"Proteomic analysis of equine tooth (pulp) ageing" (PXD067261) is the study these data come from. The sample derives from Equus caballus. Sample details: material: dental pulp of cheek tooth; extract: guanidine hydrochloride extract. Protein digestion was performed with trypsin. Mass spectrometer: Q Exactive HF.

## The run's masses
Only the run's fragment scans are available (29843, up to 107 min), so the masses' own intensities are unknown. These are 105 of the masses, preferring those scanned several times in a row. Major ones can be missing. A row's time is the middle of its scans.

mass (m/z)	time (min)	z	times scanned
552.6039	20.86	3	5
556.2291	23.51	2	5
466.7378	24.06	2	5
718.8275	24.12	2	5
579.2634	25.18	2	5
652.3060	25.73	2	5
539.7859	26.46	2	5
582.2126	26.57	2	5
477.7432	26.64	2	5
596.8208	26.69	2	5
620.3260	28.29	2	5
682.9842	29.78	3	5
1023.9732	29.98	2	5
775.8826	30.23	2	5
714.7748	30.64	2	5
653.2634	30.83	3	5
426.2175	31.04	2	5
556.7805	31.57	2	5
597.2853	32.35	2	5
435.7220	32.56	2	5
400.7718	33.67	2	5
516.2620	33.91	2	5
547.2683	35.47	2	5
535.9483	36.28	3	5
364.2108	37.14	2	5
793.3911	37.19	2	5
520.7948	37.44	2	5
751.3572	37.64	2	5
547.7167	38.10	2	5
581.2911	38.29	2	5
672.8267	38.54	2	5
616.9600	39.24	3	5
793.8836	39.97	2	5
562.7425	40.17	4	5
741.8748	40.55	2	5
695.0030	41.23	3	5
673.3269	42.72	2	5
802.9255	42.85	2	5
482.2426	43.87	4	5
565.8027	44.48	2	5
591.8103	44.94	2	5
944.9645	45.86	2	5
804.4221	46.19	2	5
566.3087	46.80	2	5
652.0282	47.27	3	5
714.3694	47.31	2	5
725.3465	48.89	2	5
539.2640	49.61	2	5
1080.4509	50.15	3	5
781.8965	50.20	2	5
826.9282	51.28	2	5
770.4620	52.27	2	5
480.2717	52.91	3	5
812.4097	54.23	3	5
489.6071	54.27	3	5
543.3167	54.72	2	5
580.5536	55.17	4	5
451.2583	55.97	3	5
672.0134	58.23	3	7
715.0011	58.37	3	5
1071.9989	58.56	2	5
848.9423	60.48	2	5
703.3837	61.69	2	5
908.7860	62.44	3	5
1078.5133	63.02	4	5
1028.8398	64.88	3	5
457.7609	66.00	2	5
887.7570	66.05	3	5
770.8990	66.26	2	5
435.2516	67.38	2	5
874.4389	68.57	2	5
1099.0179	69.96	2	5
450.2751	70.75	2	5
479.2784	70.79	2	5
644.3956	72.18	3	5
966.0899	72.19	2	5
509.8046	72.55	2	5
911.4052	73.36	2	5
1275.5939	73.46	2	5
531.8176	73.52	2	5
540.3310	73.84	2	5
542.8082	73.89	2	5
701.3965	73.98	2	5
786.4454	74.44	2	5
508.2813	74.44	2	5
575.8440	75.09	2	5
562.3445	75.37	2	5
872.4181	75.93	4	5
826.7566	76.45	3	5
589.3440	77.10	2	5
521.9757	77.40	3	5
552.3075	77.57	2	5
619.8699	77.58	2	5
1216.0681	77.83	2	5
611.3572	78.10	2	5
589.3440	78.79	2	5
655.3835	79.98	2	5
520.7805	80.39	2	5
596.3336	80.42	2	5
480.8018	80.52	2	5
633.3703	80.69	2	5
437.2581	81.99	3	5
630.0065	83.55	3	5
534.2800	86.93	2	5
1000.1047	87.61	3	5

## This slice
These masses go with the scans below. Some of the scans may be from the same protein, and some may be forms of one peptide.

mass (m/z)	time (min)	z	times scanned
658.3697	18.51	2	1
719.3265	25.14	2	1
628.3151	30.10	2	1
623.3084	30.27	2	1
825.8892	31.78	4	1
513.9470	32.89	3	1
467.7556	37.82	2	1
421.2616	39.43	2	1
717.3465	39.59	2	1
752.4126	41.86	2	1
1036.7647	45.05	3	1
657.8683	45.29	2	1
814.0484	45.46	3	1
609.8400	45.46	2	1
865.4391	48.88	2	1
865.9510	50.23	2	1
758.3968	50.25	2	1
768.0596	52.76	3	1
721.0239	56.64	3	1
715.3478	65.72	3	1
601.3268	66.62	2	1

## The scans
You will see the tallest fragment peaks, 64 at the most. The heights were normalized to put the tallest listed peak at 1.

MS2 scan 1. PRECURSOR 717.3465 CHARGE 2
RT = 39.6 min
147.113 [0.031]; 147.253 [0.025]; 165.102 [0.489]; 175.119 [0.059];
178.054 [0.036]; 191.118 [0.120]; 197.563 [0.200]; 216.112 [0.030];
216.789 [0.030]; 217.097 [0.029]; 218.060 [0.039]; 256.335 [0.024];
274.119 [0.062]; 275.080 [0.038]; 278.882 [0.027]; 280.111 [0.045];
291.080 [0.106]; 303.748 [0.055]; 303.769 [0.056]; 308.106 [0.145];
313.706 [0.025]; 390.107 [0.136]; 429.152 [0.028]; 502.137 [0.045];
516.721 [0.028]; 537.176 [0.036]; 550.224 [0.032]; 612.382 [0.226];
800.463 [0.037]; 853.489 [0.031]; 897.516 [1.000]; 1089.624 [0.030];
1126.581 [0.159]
Call: FC(+57.02)GGDPSTPIQVR (90%)
Source protein: Copine-1 (CPNE1, A0A9L0T4L5)
Marked peaks: 175.119 [y1], 218.060 [internal C(+57.02)G], 275.080 [internal C(+57.02)GG], 280.111 [a2], 308.106 [b2], 390.107 [internal C(+57.02)GGD], 537.176 [b5], 612.382 [y5], 800.463 [y7], 897.516 [y8], 1126.581 [y11]

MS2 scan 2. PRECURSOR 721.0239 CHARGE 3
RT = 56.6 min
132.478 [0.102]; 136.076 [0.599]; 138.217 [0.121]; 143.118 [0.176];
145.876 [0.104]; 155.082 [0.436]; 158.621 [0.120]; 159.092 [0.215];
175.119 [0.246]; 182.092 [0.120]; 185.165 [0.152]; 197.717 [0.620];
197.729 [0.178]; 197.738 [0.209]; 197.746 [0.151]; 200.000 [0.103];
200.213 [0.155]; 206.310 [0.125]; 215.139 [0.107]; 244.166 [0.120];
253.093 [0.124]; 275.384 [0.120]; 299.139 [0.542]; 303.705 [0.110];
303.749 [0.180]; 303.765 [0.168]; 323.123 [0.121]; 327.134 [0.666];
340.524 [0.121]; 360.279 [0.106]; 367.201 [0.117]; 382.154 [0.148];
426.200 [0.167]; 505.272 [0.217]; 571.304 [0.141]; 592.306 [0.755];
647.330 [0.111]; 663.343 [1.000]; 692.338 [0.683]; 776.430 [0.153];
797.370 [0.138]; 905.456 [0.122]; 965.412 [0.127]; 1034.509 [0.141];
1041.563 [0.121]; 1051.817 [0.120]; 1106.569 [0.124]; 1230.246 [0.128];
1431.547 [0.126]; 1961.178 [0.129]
Call: QADLEKEELAEELASSVSGR (90%)
Source protein: Myosin-11 (MYH11, A0A9L0S090)
Marked peaks: 175.119 [y1], 182.092 [b2-18], 505.272 [y5], 592.306 [y6], 663.343 [y7], 776.430 [y8], 797.370 [b7-17], 905.456 [y9], 1034.509 [y10]

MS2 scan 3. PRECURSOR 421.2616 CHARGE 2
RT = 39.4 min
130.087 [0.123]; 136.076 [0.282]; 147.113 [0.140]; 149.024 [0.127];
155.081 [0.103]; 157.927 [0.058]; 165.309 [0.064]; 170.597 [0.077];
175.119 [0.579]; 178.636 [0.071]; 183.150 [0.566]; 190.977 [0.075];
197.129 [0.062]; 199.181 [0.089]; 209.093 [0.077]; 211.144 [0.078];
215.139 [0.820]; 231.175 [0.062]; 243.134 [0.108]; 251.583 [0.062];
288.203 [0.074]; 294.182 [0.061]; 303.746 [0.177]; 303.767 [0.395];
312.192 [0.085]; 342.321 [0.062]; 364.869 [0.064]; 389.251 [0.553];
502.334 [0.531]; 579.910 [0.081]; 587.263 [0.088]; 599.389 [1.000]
Call: LEPITLR (85%); ELPLLTR (15%)
The fragments do not clearly separate these candidates.
Source protein: Neuronal cell adhesion molecule (NRCAM, A0A5K1UC17)
Marked peaks (first sequence): 175.119 [y1], 183.150 [internal PI-28], 211.144 [internal PI], 215.139 [a2], 243.134 [b2], 288.203 [y2], 312.192 [a3], 389.251 [y3], 502.334 [y4], 599.389 [y5]

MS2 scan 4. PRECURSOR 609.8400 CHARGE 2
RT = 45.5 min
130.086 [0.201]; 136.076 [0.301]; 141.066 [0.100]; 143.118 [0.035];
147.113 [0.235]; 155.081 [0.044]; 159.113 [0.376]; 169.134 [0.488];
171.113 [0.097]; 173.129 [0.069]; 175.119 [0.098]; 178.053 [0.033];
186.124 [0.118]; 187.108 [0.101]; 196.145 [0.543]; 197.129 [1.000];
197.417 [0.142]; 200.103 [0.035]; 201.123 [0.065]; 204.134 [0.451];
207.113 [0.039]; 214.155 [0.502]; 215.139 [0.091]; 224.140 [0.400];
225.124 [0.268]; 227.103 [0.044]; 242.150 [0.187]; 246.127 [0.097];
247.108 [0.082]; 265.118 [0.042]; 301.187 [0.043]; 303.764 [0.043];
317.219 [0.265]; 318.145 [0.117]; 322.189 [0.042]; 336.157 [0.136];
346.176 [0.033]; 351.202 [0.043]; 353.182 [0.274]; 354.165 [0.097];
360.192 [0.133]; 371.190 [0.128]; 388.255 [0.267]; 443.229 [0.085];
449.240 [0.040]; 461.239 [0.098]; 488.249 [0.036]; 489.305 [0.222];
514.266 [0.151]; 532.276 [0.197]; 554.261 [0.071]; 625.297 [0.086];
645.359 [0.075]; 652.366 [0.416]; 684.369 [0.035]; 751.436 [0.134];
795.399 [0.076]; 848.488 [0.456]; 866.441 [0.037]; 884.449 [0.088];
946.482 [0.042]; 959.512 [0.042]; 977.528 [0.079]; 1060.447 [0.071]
Call: QLEPVYTALGK (99%)
Source protein: Protein disulfide-isomerase (PDIA4, F6WGL8)
Marked peaks: 130.086 [y1-17], 136.076 [immonium Y], 143.118 [internal LG-28], 147.113 [y1], 169.134 [internal PV-28], 171.113 [internal LG], 186.124 [y2-18], 187.108 [y2-17], 197.129 [internal PV], 204.134 [y2], 214.155 [a2], 224.140 [b2-18], 225.124 [b2-17], 227.103 [internal EP], 242.150 [b2], 247.108 [internal YT-18], 265.118 [internal YT], 317.219 [y3], 318.145 [internal YTA-18], 336.157 [internal YTA], 353.182 [b3-18], 354.165 [b3-17], 360.192 [internal PVY], 371.190 [b3], 388.255 [y4], 449.240 [internal YTAL], 461.239 [internal PVYT], 489.305 [y5], 532.276 [internal PVYTA], 645.359 [internal PVYTAL], 652.366 [y6], 751.436 [y7], 848.488 [y8], 884.449 [b8-18], 959.512 [y9-18], 977.528 [y9]

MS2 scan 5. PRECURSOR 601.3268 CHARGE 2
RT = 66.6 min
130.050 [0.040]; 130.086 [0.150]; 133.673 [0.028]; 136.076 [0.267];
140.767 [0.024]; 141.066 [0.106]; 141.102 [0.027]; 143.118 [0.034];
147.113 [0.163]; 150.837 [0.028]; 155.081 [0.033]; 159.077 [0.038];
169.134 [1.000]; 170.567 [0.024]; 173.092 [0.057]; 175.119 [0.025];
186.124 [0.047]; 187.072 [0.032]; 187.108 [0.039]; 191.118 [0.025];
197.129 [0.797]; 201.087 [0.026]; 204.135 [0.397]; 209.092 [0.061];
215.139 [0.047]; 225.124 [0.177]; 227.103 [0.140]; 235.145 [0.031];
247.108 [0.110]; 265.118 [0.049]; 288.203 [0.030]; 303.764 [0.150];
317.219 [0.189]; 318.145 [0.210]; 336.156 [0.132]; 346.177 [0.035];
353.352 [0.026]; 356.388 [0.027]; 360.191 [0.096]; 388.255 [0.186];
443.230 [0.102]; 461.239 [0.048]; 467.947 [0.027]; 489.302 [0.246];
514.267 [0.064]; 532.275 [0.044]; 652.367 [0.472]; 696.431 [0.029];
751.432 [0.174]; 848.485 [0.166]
Against scan 4, this peptide measures about 17.03 Da lighter. Shared peaks include scan 4's y1, y2, y3, y4, y5, y6, y7 and y8. Shifted by that mass: that scan's b2 to 225.124.
Call: (-17.03)-QLEPVYTALGK (99%)
Source protein: Protein disulfide-isomerase (PDIA4, F6WGL8)
Marked peaks: 130.086 [y1-17], 136.076 [immonium Y], 147.113 [y1], 155.081 [internal TA-18], 173.092 [internal TA], 186.124 [y2-18], 187.108 [y2-17], 197.129 [a2], 204.135 [y2], 209.092 [internal EP-18], 225.124 [b2], 227.103 [internal EP], 247.108 [internal YT-18], 265.118 [internal YT], 317.219 [y3], 336.156 [b3-18], 360.191 [internal PVY], 388.255 [y4], 461.239 [internal PVYT], 489.302 [y5], 532.275 [b5-18], 652.367 [y6], 751.432 [y7], 848.485 [y8]

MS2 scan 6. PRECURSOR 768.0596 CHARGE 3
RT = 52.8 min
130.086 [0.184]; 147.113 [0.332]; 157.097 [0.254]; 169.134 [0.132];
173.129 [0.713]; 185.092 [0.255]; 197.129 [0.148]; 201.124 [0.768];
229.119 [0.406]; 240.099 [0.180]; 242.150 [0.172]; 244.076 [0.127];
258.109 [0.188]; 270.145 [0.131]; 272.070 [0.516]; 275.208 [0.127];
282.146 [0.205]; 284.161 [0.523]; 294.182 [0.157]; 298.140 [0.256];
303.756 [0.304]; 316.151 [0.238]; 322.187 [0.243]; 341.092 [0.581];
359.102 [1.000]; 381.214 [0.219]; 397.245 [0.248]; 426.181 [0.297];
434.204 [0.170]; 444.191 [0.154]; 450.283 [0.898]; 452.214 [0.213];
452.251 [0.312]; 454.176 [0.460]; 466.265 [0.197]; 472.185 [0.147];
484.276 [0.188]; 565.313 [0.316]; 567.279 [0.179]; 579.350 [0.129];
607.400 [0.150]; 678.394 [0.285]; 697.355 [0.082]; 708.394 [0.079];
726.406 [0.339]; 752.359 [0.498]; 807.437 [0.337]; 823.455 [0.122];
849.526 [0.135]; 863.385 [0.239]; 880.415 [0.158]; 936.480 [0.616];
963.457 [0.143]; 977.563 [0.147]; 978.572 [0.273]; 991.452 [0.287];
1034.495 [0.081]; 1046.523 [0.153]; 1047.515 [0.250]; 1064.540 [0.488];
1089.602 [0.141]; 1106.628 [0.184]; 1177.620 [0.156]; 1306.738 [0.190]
Call: SPVISIEPPSSTVQQGQDASFK (99%)
Source protein: Basement membrane-specific heparan sulfate proteoglycan core protein (HSPG2, F7DMY7)
Marked peaks: 130.086 [y1-17], 147.113 [y1], 157.097 [a2], 185.092 [b2], 282.146 [internal PPS], 284.161 [b3], 294.182 [y2], 381.214 [y3], 397.245 [b4], 452.251 [y4], 466.265 [b5-18], 484.276 [b5], 567.279 [y5], 579.350 [b6-18], 708.394 [b7-18], 726.406 [b7], 752.359 [y7], 823.455 [b8], 863.385 [y8-17], 880.415 [y8], 991.452 [y9-17], 1177.620 [b12-18]

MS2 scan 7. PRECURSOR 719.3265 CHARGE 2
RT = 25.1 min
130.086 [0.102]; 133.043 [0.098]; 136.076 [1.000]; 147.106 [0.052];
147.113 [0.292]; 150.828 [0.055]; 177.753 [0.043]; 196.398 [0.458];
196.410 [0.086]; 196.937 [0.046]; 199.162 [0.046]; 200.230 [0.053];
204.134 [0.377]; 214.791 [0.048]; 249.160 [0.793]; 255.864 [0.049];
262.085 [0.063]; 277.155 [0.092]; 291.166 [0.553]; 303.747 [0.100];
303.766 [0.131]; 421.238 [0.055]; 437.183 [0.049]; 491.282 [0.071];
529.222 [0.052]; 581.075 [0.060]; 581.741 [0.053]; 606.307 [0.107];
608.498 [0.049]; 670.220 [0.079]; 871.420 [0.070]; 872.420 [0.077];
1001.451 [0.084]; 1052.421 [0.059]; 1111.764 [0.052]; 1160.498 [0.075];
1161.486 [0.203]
Call: YIC(+57.02)EHQDSISGK via the M+1 peak (85%)
Source protein: Albumin (ALB, P35747)
Marked peaks: 130.086 [y1-17], 133.043 [immonium C(cam)], 136.076 [immonium Y], 147.113 [y1], 204.134 [y2], 249.160 [a2], 277.155 [b2], 291.166 [y3], 437.183 [b3], 491.282 [y5], 606.307 [y6], 871.420 [y8], 872.420 [y8 isotope], 1160.498 [y10]

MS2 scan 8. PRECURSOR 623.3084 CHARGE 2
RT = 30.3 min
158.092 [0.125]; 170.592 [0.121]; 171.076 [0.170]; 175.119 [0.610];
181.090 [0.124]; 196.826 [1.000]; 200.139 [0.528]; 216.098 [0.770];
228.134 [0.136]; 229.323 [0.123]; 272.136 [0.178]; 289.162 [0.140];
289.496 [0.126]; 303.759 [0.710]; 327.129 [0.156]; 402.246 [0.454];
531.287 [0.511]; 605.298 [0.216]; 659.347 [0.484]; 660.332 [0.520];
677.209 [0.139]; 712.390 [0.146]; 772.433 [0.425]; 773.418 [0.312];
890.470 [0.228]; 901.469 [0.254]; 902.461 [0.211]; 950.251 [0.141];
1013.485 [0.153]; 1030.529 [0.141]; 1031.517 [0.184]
Call: TNQELQDELR (95%)
Source protein: Protein MCM10 homolog (MCM10, A0A9L0T2R7)
Marked peaks: 158.092 [y1-17], 175.119 [y1], 216.098 [b2], 327.129 [b3-17], 660.332 [y5], 773.418 [y6], 902.461 [y7], 1013.485 [y8-17]

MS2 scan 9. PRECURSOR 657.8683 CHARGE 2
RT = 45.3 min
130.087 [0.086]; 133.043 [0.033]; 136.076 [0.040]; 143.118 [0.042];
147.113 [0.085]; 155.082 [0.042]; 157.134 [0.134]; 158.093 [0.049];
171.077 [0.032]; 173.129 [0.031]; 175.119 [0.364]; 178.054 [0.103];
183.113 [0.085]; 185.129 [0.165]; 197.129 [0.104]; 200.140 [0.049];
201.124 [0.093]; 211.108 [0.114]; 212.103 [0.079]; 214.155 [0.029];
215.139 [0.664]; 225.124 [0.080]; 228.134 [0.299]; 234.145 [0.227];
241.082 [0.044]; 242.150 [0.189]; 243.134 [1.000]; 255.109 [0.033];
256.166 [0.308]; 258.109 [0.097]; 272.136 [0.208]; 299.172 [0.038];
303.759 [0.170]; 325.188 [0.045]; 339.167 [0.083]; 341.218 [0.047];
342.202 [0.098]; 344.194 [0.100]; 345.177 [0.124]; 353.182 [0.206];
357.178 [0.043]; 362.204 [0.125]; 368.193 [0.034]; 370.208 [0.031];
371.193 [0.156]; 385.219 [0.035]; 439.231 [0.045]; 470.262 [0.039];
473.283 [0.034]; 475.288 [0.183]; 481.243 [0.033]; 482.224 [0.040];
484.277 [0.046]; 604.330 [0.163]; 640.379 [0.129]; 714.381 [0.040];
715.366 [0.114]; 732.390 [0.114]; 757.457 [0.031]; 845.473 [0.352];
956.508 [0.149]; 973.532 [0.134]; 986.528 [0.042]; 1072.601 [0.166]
Call: LEVQLQELQSK (99%)
Source protein: Myosin-11 (MYH11, A0A9L0S090)
Marked peaks: 130.087 [y1-17], 147.113 [y1], 200.140 [internal VQ-28], 214.155 [internal QL-28], 215.139 [a2], 225.124 [b2-18], 228.134 [internal VQ], 234.145 [y2], 242.150 [internal QL], 243.134 [b2], 258.109 [internal QE], 339.167 [internal EVQ-18], 341.218 [internal VQL], 342.202 [b3], 344.194 [y3-18], 345.177 [y3-17], 353.182 [internal LQE-18], 357.178 [internal EVQ], 362.204 [y3], 370.208 [internal QLQ], 371.193 [internal LQE], 470.262 [b4], 475.288 [y4], 484.277 [internal LQEL], 604.330 [y5], 714.381 [y6-18], 715.366 [y6-17], 732.390 [y6], 845.473 [y7], 956.508 [y8-17], 973.532 [y8], 1072.601 [y9]

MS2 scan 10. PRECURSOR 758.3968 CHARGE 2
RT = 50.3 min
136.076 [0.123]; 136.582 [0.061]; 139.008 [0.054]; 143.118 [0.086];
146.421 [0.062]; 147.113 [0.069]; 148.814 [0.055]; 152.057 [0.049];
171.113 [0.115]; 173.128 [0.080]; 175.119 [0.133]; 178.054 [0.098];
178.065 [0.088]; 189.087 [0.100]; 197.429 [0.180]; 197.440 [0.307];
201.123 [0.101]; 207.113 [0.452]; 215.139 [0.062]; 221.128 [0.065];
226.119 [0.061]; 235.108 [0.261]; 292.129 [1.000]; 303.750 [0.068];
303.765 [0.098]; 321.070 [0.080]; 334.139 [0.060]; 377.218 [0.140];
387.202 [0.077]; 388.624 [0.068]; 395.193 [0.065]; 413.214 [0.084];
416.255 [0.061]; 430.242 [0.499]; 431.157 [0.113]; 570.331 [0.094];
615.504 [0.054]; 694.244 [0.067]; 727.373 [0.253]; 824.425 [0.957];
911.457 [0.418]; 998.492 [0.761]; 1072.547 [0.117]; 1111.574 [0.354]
Call: SFGLLSSPPAEPASR (99%)
Source protein: Myelin protein P0 (MPZ, A0A9L0TH27)
Marked peaks: 143.118 [internal GL-28], 171.113 [internal GL], 173.128 [internal LS-28], 175.119 [y1], 201.123 [internal LS], 207.113 [a2], 235.108 [b2], 292.129 [b3], 387.202 [b4-18], 395.193 [internal PPAE], 413.214 [y4-17], 430.242 [y4], 727.373 [y7], 824.425 [y8], 911.457 [y9], 998.492 [y10], 1111.574 [y11]

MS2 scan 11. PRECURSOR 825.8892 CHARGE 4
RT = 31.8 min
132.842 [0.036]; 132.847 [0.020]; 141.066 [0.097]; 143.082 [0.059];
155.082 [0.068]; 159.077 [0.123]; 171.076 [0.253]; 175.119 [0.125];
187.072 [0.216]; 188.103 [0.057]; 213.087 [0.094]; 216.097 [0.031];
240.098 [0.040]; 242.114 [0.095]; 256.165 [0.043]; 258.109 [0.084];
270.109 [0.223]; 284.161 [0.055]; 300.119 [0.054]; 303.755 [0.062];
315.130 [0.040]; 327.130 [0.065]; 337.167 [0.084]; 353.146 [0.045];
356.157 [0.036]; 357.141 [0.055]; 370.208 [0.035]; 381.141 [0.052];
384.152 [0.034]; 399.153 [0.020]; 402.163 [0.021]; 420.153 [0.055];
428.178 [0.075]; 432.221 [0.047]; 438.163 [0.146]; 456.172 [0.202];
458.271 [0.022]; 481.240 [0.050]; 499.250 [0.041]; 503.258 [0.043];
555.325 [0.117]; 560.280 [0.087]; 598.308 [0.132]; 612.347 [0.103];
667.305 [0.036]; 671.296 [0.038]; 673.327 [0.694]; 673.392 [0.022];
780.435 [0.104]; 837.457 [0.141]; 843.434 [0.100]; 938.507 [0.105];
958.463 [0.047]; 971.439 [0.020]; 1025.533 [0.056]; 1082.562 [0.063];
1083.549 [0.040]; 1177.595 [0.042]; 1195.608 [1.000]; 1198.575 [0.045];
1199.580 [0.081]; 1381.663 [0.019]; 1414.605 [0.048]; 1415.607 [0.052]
Call: unidentified

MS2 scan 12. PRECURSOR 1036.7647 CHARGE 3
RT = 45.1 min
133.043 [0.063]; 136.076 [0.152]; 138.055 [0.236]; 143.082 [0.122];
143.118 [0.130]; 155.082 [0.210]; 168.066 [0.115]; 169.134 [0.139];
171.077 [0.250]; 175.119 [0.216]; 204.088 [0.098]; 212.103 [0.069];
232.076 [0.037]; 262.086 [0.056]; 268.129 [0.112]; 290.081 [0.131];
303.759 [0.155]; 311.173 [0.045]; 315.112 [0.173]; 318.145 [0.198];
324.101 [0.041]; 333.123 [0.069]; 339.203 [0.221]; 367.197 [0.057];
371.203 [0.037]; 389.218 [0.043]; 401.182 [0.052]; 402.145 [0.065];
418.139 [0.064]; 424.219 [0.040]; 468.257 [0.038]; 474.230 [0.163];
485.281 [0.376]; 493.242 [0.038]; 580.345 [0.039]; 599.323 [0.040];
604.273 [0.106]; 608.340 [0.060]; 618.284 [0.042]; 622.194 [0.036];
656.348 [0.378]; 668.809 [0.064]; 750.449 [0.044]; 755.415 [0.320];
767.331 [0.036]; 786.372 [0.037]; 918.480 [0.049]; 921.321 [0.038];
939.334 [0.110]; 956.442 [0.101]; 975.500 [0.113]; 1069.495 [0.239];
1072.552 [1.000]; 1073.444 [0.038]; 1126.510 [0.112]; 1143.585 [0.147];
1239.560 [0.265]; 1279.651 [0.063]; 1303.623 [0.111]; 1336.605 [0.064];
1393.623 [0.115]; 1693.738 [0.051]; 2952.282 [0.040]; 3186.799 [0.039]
Call: C(+57.02)TAC(+57.02)EPGYTGQYC(+57.02)EQC(+57.02)APGYVGNPNVR (99%)
Source protein: Basement membrane-specific heparan sulfate proteoglycan core protein (HSPG2, F7DMY7)
Marked peaks: 133.043 [a1], 136.076 [immonium Y], 155.082 [internal PG], 175.119 [y1], 212.103 [internal NP], 232.076 [internal AC(+57.02)], 262.086 [b2], 290.081 [internal C(+57.02)E], 311.173 [internal PNV], 315.112 [b3-18], 318.145 [internal PGY], 324.101 [internal YC(+57.02)], 333.123 [b3], 371.203 [y3-17], 418.139 [internal C(+57.02)EQ], 468.257 [y4-17], 485.281 [y4], 599.323 [y5], 604.273 [internal PGYTGQ], 622.194 [b5], 656.348 [y6], 755.415 [y7], 918.480 [y8], 921.321 [b8-18], 939.334 [b8], 975.500 [y9], 1072.552 [y10], 1143.585 [y11], 1303.623 [y12]

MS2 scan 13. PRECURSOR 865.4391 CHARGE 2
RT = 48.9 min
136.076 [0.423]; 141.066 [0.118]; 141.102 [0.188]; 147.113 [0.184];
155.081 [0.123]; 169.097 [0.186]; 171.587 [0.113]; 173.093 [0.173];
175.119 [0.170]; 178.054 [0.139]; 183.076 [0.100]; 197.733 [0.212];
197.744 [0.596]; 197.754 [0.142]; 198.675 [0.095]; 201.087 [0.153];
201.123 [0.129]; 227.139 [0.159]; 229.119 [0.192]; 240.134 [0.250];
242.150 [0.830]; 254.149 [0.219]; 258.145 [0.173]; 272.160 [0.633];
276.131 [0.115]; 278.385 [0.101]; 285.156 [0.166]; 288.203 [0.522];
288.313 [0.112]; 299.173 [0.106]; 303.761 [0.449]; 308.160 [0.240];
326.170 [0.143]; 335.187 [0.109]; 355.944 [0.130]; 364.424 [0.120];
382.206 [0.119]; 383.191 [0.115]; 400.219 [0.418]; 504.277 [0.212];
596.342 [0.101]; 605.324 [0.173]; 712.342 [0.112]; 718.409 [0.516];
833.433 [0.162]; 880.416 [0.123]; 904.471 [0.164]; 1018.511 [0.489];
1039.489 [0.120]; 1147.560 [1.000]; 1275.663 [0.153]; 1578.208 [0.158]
Call: (-17.03)-QTLEKENADLTSELR (99%)
Source protein: Myosin-11 (MYH11, A0A9L0S090)
Marked peaks: 175.119 [y1], 288.203 [y2], 308.160 [b3-18], 326.170 [b3], 400.219 [y3-17], 504.277 [y4], 605.324 [y5], 712.342 [b6], 718.409 [y6], 833.433 [y7], 904.471 [y8], 1018.511 [y9], 1147.560 [y10], 1275.663 [y11]

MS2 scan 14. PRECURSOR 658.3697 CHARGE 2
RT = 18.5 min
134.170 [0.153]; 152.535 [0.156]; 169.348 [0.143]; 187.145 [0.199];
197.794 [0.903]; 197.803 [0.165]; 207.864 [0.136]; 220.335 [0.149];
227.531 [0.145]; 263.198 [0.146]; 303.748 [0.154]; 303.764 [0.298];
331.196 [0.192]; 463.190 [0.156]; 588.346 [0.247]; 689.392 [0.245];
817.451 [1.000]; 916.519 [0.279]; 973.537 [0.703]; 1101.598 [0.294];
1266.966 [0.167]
Call: ITQGVQTTRPSK (99%)
Source protein: Immmunoglobulin lambda light chain variable region (IGL, A0A0A1E487)
Marked peaks: 187.145 [a2], 331.196 [y3], 588.346 [y5], 689.392 [y6], 817.451 [y7], 916.519 [y8], 973.537 [y9], 1101.598 [y10]

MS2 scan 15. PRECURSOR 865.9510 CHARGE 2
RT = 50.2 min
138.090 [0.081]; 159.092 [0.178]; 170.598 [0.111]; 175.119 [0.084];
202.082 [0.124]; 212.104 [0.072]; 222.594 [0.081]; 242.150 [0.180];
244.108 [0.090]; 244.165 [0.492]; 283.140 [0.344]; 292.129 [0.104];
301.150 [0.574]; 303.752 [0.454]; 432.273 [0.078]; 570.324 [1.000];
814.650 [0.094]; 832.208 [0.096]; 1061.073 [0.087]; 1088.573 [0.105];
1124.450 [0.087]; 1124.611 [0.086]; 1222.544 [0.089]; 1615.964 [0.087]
Call: unidentified

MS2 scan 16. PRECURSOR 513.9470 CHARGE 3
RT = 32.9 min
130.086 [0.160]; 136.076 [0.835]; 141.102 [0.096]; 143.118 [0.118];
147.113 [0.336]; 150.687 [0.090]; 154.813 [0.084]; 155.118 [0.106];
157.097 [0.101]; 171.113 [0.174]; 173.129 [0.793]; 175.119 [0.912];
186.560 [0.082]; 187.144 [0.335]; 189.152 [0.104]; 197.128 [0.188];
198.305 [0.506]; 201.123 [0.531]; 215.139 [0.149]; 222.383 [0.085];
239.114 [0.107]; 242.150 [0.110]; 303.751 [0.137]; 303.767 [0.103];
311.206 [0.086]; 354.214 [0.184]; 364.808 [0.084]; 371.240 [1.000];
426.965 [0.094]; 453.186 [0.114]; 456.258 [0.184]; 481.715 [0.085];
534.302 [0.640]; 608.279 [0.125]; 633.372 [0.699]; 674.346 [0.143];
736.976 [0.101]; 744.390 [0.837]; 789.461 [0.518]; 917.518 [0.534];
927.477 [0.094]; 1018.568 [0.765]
Call: LSPSHTQGVVYPVR (99%)
Source protein: Basement membrane-specific heparan sulfate proteoglycan core protein (HSPG2, F7DMY7)
Marked peaks: 136.076 [immonium Y], 157.097 [internal GV], 173.129 [a2], 175.119 [y1], 197.128 [internal PV], 201.123 [b2], 239.114 [internal HT], 354.214 [y3-17], 371.240 [y3], 534.302 [y4], 608.279 [internal PSHTQG], 633.372 [y5], 789.461 [y7], 917.518 [y8], 1018.568 [y9]

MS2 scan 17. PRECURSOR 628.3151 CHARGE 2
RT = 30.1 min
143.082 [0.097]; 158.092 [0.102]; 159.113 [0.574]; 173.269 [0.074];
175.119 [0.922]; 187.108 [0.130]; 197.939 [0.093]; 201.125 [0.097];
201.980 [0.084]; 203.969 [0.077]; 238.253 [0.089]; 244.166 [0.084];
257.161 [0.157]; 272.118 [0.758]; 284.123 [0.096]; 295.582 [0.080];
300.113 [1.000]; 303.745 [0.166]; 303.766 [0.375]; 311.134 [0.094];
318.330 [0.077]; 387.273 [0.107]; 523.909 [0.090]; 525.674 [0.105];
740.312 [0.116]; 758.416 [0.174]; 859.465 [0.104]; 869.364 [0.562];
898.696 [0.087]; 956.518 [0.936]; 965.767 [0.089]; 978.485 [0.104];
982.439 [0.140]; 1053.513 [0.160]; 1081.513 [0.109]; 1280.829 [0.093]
Call: C(+39.99)RPTNQEIVR (75%)
Source protein: Basement membrane-specific heparan sulfate proteoglycan core protein (HSPG2, F7DMY7), if the peptide is right
Marked peaks: 158.092 [y1-17], 175.119 [y1], 257.161 [y2-17], 272.118 [a2], 300.113 [b2], 387.273 [y3], 740.312 [b6], 758.416 [y6], 859.465 [y7], 869.364 [b7], 956.518 [y8], 982.439 [b8], 1053.513 [a9], 1081.513 [b9]

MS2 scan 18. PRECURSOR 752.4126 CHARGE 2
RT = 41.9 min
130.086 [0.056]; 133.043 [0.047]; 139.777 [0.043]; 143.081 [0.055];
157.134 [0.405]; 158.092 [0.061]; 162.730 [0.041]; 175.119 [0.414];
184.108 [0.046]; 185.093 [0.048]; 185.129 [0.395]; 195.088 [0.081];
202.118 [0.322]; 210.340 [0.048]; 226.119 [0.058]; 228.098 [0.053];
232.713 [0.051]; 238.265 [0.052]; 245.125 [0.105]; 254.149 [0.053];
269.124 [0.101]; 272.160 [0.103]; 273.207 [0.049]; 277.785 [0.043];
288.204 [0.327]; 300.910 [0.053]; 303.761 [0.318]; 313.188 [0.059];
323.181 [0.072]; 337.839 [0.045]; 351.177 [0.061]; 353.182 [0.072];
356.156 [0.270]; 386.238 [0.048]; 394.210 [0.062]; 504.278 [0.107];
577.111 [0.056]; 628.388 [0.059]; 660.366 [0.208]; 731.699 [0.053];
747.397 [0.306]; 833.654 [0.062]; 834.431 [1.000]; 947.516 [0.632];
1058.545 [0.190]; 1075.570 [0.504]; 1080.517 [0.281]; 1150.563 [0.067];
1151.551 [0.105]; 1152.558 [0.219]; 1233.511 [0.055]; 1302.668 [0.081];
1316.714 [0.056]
Call: ALSRQLSSGVSEIR via the M+1 peak (50%); ALSRQ(+0.98)LSSGVSEIR (40%)
Either deamidation, or the instrument picked a heavier isotope.
Source protein: Heat shock protein beta-1 (HSPB1, A0A3Q2GTN6)
Marked peaks (first sequence): 157.134 [a2], 158.092 [y1-17], 175.119 [y1], 185.129 [b2], 254.149 [b3-18], 272.160 [b3], 288.204 [y2], 504.278 [y4], 660.366 [y6], 747.397 [y7], 834.431 [y8], 947.516 [y9], 1058.545 [y10-17], 1075.570 [y10]

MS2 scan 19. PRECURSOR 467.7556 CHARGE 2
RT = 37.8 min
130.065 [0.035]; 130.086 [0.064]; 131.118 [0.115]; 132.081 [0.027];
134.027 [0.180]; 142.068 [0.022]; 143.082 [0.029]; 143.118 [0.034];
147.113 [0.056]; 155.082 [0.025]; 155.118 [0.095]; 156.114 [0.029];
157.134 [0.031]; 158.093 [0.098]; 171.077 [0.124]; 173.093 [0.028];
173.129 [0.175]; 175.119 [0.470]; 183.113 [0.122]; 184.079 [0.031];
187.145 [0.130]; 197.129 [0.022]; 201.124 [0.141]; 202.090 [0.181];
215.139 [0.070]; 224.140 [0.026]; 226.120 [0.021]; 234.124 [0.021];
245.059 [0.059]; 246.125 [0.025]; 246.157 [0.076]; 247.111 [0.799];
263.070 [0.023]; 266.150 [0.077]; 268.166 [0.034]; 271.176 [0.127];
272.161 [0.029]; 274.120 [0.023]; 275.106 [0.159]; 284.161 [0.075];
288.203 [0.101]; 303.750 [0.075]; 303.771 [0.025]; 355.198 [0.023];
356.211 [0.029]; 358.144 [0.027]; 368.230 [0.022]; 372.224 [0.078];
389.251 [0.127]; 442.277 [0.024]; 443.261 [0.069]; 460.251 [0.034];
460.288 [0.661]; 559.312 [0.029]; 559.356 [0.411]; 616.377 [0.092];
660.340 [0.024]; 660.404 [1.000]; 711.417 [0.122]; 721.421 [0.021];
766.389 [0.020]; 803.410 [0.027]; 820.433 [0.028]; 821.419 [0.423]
Call: (+42.01)-MTLSTLAR (85%)
Source protein: protein-serine/threonine phosphatase (SSH2, F7DVP7)
Marked peaks: 158.093 [y1-17], 173.129 [internal LS-28], 175.119 [y1], 183.113 [internal LS-18], 187.145 [internal TL-28], 197.129 [internal TL-18], 201.124 [internal LS], 215.139 [internal TL], 246.157 [y2], 247.111 [a2], 275.106 [b2], 372.224 [y7-18^2+], 442.277 [y4-18], 443.261 [y4-17], 460.288 [y4], 660.404 [y6]

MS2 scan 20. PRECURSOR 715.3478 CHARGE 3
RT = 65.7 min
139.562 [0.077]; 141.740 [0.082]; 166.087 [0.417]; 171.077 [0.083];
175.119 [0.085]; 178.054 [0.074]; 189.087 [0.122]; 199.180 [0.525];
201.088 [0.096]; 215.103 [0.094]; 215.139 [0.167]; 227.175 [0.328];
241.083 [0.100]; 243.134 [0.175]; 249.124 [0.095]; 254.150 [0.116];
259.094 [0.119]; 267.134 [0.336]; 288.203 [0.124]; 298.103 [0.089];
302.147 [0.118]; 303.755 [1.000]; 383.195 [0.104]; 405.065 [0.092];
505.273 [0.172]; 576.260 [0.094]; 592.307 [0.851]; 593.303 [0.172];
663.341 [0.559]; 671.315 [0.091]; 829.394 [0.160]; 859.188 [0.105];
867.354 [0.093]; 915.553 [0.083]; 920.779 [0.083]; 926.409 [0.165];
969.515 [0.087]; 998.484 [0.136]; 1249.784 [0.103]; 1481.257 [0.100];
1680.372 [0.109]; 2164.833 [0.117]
Compared with scan 2, this peptide measures about 17.03 Da lighter. The peaks in common include that scan's y1, y5, y6 and y7.
Call: (-17.03)-QADLEKEELAEELASSVSGR (90%)
Source protein: Myosin-11 (MYH11, A0A9L0S090)
Marked peaks: 175.119 [y1], 298.103 [b3], 302.147 [y3-17], 505.273 [y5], 592.307 [y6], 663.341 [y7], 926.409 [b8]

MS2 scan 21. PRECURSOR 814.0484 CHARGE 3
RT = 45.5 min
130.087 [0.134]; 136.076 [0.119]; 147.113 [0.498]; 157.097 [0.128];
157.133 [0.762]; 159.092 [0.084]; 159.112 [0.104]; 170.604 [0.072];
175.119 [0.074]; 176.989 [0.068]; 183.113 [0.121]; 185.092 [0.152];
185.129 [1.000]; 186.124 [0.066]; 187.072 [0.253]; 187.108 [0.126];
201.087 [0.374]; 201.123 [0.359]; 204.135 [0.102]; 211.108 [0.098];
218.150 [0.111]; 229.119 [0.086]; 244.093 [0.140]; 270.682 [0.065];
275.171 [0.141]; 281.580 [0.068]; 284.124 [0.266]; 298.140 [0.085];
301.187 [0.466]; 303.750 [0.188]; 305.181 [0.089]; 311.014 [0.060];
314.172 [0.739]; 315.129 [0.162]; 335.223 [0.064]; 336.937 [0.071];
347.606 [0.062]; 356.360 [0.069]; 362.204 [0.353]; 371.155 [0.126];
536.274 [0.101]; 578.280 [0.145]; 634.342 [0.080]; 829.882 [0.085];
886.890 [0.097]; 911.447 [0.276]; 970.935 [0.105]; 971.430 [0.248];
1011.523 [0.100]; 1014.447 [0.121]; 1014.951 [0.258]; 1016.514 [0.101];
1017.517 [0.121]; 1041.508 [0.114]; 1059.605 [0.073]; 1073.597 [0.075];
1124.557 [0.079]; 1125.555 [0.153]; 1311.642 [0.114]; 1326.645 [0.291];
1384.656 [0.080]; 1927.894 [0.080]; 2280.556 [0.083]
Call: LAEVSPADSGEYVC(+57.02)RVESESGAK (99%)
Source protein: Basement membrane-specific heparan sulfate proteoglycan core protein (HSPG2, F7DMY7)
Marked peaks: 130.087 [y1-17], 136.076 [immonium Y], 147.113 [y1], 157.097 [internal SP-28], 157.133 [a2], 159.112 [internal VS-28], 185.092 [internal SP], 185.129 [b2], 187.072 [internal AD], 187.108 [internal VS], 201.087 [internal AE], 201.123 [y2-17], 211.108 [internal EV-18], 218.150 [y2], 229.119 [internal EV], 275.171 [y3], 284.124 [internal PAD], 314.172 [b3], 362.204 [y4], 371.155 [internal SPAD], 578.280 [y6], 886.890 [y16^2+], 970.935 [y18^2+], 1014.447 [y19^2+], 1014.951 [y19^2+ isotope], 1384.656 [y12]

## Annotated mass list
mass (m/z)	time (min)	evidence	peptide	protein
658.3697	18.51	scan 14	ITQGVQTTRPSK	IGL
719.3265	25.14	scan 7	YIC(+57.02)EHQDSISGK via the M+1 peak	ALB
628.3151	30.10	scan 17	C(+39.99)RPTNQEIVR (uncertain)	HSPG2, if the peptide is right
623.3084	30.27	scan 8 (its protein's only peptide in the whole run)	TNQELQDELR	MCM10 (rests on one peptide)
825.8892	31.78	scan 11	unknown	-
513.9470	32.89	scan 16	LSPSHTQGVVYPVR	HSPG2
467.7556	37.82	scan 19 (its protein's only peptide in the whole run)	(+42.01)-MTLSTLAR	SSH2 (rests on one peptide)
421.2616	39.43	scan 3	LEPITLR	NRCAM
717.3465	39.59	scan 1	FC(+57.02)GGDPSTPIQVR	CPNE1
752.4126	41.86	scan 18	ALSRQLSSGVSEIR via the M+1 peak (uncertain)	HSPB1
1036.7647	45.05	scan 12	C(+57.02)TAC(+57.02)EPGYTGQYC(+57.02)EQC(+57.02)APGYVGNPNVR	HSPG2
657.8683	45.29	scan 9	LEVQLQELQSK	MYH11
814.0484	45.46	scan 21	LAEVSPADSGEYVC(+57.02)RVESESGAK	HSPG2
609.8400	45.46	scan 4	QLEPVYTALGK	PDIA4
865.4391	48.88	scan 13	(-17.03)-QTLEKENADLTSELR	MYH11
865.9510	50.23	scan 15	unknown	-
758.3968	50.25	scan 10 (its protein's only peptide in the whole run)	SFGLLSSPPAEPASR	MPZ (rests on one peptide)
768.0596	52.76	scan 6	SPVISIEPPSSTVQQGQDASFK	HSPG2
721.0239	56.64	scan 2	QADLEKEELAEELASSVSGR	MYH11
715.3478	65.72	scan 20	(-17.03)-QADLEKEELAEELASSVSGR	MYH11
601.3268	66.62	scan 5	(-17.03)-QLEPVYTALGK	PDIA4

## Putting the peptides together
- Scans 2, 9, 13 and 20: 3 peptides of Myosin-11 (MYH11, A0A9L0S090). These scans cover residues 1227-1241, 1257-1267 and 1705-1724 of its 1967 residues.
- Scans 6, 12, 16 and 21: 4 peptides of Basement membrane-specific heparan sulfate proteoglycan core protein (HSPG2, F7DMY7). These scans cover residues 1660-1686, 2126-2148, 2559-2572 and 3056-3077 of its 4425 residues. Scan 17 may belong here too.